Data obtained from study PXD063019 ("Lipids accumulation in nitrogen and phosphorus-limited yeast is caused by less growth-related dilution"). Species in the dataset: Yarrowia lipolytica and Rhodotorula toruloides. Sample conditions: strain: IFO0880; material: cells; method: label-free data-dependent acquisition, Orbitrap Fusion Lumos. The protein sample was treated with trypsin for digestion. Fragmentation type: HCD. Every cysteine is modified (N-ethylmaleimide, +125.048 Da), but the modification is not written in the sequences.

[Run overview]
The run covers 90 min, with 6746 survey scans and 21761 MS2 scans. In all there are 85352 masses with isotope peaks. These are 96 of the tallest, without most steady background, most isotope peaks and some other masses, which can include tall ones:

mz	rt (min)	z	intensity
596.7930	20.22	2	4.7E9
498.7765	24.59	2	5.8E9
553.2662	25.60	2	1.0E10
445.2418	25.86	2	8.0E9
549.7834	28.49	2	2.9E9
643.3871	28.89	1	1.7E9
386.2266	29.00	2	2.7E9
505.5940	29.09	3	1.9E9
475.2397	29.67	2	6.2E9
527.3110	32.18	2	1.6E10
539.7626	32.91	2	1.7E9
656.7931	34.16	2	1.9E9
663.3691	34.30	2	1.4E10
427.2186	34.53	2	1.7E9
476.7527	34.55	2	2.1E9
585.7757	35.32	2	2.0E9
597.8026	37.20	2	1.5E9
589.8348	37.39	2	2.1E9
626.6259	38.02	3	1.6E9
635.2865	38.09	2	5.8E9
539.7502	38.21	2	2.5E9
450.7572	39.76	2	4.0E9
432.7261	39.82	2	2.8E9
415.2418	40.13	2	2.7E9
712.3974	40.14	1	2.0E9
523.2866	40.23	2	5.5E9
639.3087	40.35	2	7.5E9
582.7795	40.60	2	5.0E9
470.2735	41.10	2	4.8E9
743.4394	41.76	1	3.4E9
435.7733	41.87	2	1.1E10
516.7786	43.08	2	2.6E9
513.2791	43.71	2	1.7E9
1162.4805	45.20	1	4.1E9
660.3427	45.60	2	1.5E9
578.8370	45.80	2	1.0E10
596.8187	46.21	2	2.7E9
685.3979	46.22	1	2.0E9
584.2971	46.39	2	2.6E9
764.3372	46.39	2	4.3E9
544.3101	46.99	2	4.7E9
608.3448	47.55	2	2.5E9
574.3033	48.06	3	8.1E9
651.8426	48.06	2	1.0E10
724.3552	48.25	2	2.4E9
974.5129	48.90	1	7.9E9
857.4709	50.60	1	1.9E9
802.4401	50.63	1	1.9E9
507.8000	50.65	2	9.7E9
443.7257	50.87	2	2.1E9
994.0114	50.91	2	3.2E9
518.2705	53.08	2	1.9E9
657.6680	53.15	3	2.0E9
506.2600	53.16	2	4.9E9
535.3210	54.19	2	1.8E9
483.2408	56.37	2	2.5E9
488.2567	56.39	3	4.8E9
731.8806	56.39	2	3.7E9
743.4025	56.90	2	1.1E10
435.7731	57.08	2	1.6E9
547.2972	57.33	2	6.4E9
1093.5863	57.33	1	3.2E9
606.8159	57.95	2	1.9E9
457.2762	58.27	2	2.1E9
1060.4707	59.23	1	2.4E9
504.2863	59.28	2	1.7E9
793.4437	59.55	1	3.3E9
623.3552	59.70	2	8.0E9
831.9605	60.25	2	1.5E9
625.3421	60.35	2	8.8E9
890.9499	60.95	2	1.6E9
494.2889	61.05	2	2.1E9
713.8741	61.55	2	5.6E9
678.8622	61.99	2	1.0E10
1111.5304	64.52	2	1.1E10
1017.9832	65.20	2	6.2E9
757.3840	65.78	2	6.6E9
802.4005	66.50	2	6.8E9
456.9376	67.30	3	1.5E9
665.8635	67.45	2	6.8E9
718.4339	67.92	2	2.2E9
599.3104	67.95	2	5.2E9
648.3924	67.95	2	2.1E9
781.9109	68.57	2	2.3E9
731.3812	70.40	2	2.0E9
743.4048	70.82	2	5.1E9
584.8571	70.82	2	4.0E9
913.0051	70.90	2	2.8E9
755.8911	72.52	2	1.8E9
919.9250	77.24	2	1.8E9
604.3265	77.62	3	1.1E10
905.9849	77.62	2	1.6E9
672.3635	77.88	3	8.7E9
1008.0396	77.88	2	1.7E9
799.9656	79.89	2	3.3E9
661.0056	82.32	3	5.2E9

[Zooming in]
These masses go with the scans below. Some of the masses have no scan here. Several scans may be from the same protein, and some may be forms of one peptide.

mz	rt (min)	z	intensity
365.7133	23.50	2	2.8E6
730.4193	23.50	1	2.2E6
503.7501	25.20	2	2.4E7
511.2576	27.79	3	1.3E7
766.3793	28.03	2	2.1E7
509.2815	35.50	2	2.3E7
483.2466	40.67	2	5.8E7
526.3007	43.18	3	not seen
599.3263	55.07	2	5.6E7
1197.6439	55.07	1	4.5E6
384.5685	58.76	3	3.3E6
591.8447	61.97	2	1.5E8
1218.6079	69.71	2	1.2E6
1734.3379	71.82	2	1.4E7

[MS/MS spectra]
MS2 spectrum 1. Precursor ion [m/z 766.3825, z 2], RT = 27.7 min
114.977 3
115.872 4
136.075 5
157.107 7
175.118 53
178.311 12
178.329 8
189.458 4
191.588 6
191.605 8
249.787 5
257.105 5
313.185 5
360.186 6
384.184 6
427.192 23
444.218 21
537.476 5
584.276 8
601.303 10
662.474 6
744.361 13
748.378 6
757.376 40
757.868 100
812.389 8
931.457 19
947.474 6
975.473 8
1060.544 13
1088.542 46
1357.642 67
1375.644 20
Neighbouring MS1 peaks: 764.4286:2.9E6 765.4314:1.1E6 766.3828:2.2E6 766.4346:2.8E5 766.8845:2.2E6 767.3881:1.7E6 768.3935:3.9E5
Annotation: y1+ (175.12), y4+ (444.22), y8+ (931.46), y12+ (1375.64), b5+ (601.30), b7+ (812.39), b9+ (1088.54), b12+ (1357.64), y1-H2O+ (157.11), y4-NH3+ (427.19), b5-NH3+ (584.28), a9+ (1060.54), prec-H2O++ (757.38), prec-NH3++ (757.87), immonium Y (136.08)
Putative peptide: RSQTQPNYLPGDR 0.99
From: 1-phosphatidylinositol 4-kinase (AAT19DRAFT_9782, A0A2T0A0X7)

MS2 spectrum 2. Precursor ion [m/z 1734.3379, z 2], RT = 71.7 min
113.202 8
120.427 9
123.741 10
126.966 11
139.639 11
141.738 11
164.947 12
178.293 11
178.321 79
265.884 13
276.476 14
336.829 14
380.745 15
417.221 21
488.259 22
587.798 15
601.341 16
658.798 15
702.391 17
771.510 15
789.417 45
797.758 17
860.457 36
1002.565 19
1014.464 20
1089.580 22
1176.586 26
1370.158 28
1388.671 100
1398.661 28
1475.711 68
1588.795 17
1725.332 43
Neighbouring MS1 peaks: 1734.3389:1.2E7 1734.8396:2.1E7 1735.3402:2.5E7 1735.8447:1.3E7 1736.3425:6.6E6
Annotation: y3+ (417.22), y4+ (488.26), y5+ (601.34), y6+ (702.39), y7+ (789.42), y8+ (860.46), y11+ (1089.58), y12+ (1176.59), y14+ (1388.67), y15+ (1475.71), y16+ (1588.80), y28++ (1370.16), y29++ (1398.66), b11+ (1014.46), prec-H2O++ (1725.33)
Putative peptide: QSLAASNGGPMPTSPAPDSLLSPDSSAAASTLANQR 0.90
From: RNA-binding protein VTS1 (FGENESH: predicted gene_18.87, A0A0K3CSR7)

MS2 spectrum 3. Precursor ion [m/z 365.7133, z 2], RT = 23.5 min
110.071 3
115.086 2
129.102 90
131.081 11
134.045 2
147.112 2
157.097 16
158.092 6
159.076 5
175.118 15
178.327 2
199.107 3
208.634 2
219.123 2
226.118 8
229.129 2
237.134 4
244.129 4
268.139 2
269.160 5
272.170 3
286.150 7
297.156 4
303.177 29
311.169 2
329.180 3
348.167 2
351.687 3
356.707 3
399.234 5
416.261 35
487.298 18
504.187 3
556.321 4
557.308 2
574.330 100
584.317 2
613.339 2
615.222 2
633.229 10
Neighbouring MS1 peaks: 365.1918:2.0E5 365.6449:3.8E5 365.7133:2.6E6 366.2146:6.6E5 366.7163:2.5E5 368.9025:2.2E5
Annotation: y1+ (175.12), y3+ (303.18), y4+ (416.26), y4++ (208.63), y5+ (487.30), y6+ (574.33), b2+ (157.10), b3+ (244.13), y1-NH3+ (158.09), y2-NH3+ (229.13), y3-NH3+ (286.15), y4-NH3+ (399.23), y6-H2O+ (556.32), y6-NH3+ (557.31), b3-H2O+ (226.12), b4-H2O+ (297.16), a2+ (129.10), prec-H2O++ (356.71), internal SA-CO (131.08), internal SA (159.08), internal SALG (329.18)
Putative peptide: GVSALGAR 0.90
From: RNA-binding protein VTS1 (FGENESH: predicted gene_18.87, A0A0K3CSR7)

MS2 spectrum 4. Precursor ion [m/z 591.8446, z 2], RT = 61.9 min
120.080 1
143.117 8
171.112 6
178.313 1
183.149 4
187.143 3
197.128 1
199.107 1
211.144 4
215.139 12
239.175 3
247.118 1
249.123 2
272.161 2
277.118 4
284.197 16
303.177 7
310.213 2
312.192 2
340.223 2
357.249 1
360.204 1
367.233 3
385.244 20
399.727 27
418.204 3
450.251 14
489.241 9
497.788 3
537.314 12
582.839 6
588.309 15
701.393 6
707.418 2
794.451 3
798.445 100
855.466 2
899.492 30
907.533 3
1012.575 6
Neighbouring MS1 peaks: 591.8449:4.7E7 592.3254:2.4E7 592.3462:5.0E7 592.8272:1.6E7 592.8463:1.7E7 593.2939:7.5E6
Annotation: y6+ (588.31), y7+ (701.39), b2+ (197.13), b3+ (310.21), y9-H2O+ (855.47), prec-H2O++ (582.84)
Putative peptide: VPIATIPAGSTR 0.85 / IVATPPLQTSR 0.05
More than one peptide fits the precursor and some of the fragments.
From: Uncharacterized protein (Rt10032_c18g6084, A0A511KNW9)

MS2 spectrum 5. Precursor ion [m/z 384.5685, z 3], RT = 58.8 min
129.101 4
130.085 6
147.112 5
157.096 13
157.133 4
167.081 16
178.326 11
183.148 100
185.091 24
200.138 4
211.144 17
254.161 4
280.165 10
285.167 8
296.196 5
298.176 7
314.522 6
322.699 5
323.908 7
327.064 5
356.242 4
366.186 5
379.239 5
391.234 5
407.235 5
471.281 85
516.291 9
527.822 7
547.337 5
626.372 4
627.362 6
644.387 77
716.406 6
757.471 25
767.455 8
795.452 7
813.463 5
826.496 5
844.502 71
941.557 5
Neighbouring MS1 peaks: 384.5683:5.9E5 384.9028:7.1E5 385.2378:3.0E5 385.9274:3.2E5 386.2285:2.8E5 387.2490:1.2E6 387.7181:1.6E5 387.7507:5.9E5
Annotation: y1+ (147.11), y3+ (391.23), y4+ (547.34), y5+ (644.39), y5++ (322.70), y6+ (757.47), y6++ (379.24), y7+ (844.50), y8+ (941.56), y8++ (471.28), y8+++ (314.52), y9++ (527.82), b2+ (211.14), y1-H2O+ (129.10), y1-NH3+ (130.09), y5-NH3+ (627.36), y7-H2O+ (826.50), a2+ (183.15), internal PS-CO (157.10), internal PS-H2O (167.08), internal PS (185.09), internal PR (254.16), internal LPS-H2O (280.17), internal LPS (298.18)
Putative peptide: PLPSLPRPFK 0.90

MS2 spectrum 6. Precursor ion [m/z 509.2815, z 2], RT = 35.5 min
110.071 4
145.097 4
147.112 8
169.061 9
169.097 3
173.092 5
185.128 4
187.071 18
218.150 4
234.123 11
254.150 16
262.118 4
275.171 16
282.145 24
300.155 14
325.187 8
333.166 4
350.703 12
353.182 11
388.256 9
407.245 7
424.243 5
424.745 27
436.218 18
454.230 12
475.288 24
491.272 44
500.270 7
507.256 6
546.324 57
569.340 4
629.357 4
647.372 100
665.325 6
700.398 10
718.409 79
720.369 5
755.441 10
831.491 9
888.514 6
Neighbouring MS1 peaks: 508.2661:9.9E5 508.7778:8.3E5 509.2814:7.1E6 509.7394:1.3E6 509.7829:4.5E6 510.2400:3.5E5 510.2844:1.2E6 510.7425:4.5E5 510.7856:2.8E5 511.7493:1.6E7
Annotation: y1+ (147.11), y2+ (218.15), y3+ (275.17), y4+ (388.26), y5+ (475.29), y6+ (546.32), y7+ (647.37), y8+ (718.41), y9+ (831.49), y10+ (888.51), b2+ (187.07), b3+ (300.16), y7-H2O+ (629.36), y8-H2O+ (700.40), y8-H2O++ (350.70), y9-H2O++ (407.25), b2-H2O+ (169.06), b3-H2O+ (282.15), b4-H2O+ (353.18), b5-H2O+ (454.23), internal AT-CO (145.10), internal AT (173.09), internal LA (185.13)
Putative peptide: EGLATASIGAK 0.99
From: 1-phosphatidylinositol 4-kinase (AAT19DRAFT_9782, A0A2T0A0X7)

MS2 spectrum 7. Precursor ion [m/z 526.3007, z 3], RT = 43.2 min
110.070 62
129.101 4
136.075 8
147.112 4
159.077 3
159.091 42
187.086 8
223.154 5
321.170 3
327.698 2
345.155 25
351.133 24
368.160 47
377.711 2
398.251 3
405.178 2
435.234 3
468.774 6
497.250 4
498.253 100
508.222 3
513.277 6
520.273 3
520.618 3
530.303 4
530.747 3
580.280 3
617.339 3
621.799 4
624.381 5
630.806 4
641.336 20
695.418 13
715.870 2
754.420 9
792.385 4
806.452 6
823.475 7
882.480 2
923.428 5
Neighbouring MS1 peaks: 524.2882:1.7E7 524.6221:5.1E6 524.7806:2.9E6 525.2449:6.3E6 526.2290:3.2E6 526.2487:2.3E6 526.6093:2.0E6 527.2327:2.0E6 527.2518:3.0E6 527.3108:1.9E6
Annotation: y1+ (147.11), y5+ (624.38), y6+ (695.42), y7+ (823.48), b3+ (398.25), b4+ (513.28), b5+ (641.34), b5++ (321.17), b6+ (754.42), b6++ (377.71), b7+ (882.48), y1-H2O+ (129.10), y7-NH3+ (806.45), immonium H (110.07)
Putative peptide: RIQDQLQAVQHLK 0.99
From: RNA-binding protein VTS1 (FGENESH: predicted gene_18.87, A0A0K3CSR7)

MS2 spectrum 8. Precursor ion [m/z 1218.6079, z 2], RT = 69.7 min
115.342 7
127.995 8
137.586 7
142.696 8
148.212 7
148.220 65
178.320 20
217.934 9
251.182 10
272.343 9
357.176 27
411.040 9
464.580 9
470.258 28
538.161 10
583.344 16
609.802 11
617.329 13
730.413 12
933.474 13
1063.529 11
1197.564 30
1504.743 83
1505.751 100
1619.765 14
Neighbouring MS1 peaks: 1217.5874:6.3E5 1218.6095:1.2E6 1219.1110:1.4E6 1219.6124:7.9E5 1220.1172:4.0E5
Annotation: y13+ (1197.56), y16+ (1504.74), y17+ (1619.77), b3+ (357.18), b4+ (470.26), b5+ (583.34), b6+ (730.41), y16+ isotope (1505.75)
Putative peptide: VQEIIFSDPPLPSSAASSSSTSTK 0.90
From: 1-phosphatidylinositol 4-kinase (AAT19DRAFT_9782, A0A2T0A0X7)

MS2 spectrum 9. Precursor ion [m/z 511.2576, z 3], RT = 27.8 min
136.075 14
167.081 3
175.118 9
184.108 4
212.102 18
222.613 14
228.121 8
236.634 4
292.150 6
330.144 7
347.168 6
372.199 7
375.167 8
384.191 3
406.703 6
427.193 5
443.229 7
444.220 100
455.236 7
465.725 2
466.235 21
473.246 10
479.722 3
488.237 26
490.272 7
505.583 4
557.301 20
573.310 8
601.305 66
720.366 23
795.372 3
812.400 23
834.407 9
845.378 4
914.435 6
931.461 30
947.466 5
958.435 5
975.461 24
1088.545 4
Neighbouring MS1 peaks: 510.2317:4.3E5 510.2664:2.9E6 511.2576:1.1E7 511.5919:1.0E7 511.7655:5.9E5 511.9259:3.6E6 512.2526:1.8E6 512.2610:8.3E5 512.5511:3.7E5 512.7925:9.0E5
The same neutral mass as scan 1, in a different charge state and at about the same time. Recurring here: scan 1's b5+, b7+, b9+, y1+, y4+ and y8+.
Annotation: y1+ (175.12), y3+ (347.17), y4+ (444.22), y4++ (222.61), y5+ (557.30), y6+ (720.37), y7+ (834.41), y8+ (931.46), y8++ (466.24), b3+ (372.20), b4+ (473.25), b5+ (601.31), b7+ (812.40), b7++ (406.70), b8+ (975.46), b8++ (488.24), b9+ (1088.55), y3-NH3+ (330.14), y4-NH3+ (427.19), y8-NH3+ (914.44), b4-H2O+ (455.24), b4-H2O++ (228.12), b5-H2O++ (292.15), b7-NH3+ (795.37), b8-NH3+ (958.44), b8-NH3++ (479.72), a5+ (573.31), a8+ (947.47), prec-NH3+++ (505.58), internal PN-CO (184.11), internal PN (212.10), internal PNY (375.17), immonium Y (136.08)
Putative peptide: RSQTQPNYLPGDR 0.99
From: 1-phosphatidylinositol 4-kinase (AAT19DRAFT_9782, A0A2T0A0X7)

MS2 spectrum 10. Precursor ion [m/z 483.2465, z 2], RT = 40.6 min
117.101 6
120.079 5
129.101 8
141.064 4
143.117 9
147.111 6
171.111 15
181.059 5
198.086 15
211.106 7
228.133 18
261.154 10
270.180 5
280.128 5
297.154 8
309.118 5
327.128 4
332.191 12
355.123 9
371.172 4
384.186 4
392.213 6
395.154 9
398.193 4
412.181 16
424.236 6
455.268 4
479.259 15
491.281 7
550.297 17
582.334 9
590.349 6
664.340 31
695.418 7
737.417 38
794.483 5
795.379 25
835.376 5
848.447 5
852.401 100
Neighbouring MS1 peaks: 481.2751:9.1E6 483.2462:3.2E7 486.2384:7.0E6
Annotation: y1+ (147.11), y2+ (261.15), y3+ (332.19), y4+ (479.26), y5+ (550.30), y6+ (664.34), y7+ (795.38), y7++ (398.19), y8+ (852.40), b2+ (171.11), y1-H2O+ (129.10), y8-NH3+ (835.38), a2+ (143.12), immonium F (120.08)
Putative peptide: IGMNAFANK 0.99
From: Probable enoyl-CoA hydratase, mitochondrial (FGENESH: predicted gene_6.291, A0A0K3CEY6)

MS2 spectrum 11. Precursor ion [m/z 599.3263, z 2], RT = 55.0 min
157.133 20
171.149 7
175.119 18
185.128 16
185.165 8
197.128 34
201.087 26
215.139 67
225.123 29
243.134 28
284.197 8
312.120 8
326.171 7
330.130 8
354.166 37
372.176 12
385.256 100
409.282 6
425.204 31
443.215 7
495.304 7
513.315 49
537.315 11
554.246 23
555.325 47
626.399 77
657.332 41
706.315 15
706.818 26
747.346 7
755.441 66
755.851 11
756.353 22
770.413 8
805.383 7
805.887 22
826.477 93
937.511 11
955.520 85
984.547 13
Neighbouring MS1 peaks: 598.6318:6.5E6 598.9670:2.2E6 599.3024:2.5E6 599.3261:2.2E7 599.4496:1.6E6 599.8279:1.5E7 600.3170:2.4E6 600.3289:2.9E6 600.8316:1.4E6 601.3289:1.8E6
Annotation: y1+ (175.12), y3+ (385.26), y4+ (513.32), y5+ (626.40), y6+ (755.44), y7+ (826.48), y8+ (955.52), b2+ (243.13), b3+ (372.18), b4+ (443.22), y4-H2O+ (495.30), y8-H2O+ (937.51), b2-H2O+ (225.12), b3-H2O+ (354.17), b4-H2O+ (425.20), b5-H2O+ (554.25), a2+ (215.14), internal EA (201.09), internal EAE-H2O (312.12), internal EAE (330.13)
Putative peptide: ELEAELQPLR 0.99
From: S-adenosyl-L-methionine-dependent methyltransferase (AAT19DRAFT_16770, A0A2T0A4I8)

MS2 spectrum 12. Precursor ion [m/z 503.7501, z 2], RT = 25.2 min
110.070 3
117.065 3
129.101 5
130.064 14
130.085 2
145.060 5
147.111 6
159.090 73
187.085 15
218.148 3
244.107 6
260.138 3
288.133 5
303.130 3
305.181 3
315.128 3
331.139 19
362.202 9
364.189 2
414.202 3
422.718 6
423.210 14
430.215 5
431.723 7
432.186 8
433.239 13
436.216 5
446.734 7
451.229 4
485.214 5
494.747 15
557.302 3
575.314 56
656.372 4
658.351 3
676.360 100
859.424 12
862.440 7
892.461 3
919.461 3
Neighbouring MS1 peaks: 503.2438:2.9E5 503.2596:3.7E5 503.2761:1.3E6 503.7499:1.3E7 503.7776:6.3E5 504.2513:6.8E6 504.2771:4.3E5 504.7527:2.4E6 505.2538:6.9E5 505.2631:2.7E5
Annotation: y1+ (147.11), y2+ (218.15), y3+ (305.18), y4+ (362.20), y5+ (433.24), y7+ (575.31), y8+ (676.36), y9+ (862.44), y9++ (431.72), y10+ (919.46), b2+ (145.06), b3+ (331.14), b4+ (432.19), y1-H2O+ (129.10), y1-NH3+ (130.09), y7-H2O+ (557.30), y8-H2O+ (658.35), y9-H2O++ (422.72), y9-NH3++ (423.21), y10-H2O++ (451.23), b5-H2O+ (485.21), a2+ (117.07), prec-H2O++ (494.75), internal GW (244.11), internal WT-CO (260.14), internal WT (288.13), immonium W (159.09)
Putative peptide: SGWTAAAGSAK 0.99
From: 1-phosphatidylinositol 4-kinase (AAT19DRAFT_9782, A0A2T0A0X7)

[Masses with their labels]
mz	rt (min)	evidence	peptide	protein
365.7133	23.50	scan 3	GVSALGAR	RNA-binding protein VTS1 (A0A0K3CSR7)
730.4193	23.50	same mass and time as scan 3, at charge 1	GVSALGAR	RNA-binding protein VTS1 (A0A0K3CSR7)
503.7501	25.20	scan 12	SGWTAAAGSAK	1-phosphatidylinositol 4-kinase (A0A2T0A0X7)
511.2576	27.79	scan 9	RSQTQPNYLPGDR	1-phosphatidylinositol 4-kinase (A0A2T0A0X7)
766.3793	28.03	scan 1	RSQTQPNYLPGDR	1-phosphatidylinositol 4-kinase (A0A2T0A0X7)
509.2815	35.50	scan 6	EGLATASIGAK	1-phosphatidylinositol 4-kinase (A0A2T0A0X7)
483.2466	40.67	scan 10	IGMNAFANK	Probable enoyl-CoA hydratase, mitochondrial (A0A0K3CEY6)
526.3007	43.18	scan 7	RIQDQLQAVQHLK	RNA-binding protein VTS1 (A0A0K3CSR7)
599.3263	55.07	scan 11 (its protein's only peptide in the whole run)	ELEAELQPLR	S-adenosyl-L-methionine-dependent methyltransferase (A0A2T0A4I8) (rests on one peptide)
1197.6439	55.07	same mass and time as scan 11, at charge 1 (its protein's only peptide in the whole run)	ELEAELQPLR	S-adenosyl-L-methionine-dependent methyltransferase (A0A2T0A4I8) (rests on one peptide)
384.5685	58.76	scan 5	PLPSLPRPFK	-
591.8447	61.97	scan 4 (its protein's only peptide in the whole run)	VPIATIPAGSTR	Uncharacterized protein (A0A511KNW9) (rests on one peptide)
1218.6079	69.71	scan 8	VQEIIFSDPPLPSSAASSSSTSTK	1-phosphatidylinositol 4-kinase (A0A2T0A0X7)
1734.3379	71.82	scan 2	QSLAASNGGPMPTSPAPDSLLSPDSSAAASTLANQR	RNA-binding protein VTS1 (A0A0K3CSR7)

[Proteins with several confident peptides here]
- Scans 1, 6, 8, 9 and 12: 4 peptides of 1-phosphatidylinositol 4-kinase (AAT19DRAFT_9782, A0A2T0A0X7). These scans cover residues 130-153, 283-295, 554-564 and 941-951 of its 1270 residues.
- Scans 2, 3 and 7: 3 peptides of RNA-binding protein VTS1 (FGENESH: predicted gene_18.87, A0A0K3CSR7). These scans cover residues 255-290, 491-503 and 828-835 of its 895 residues.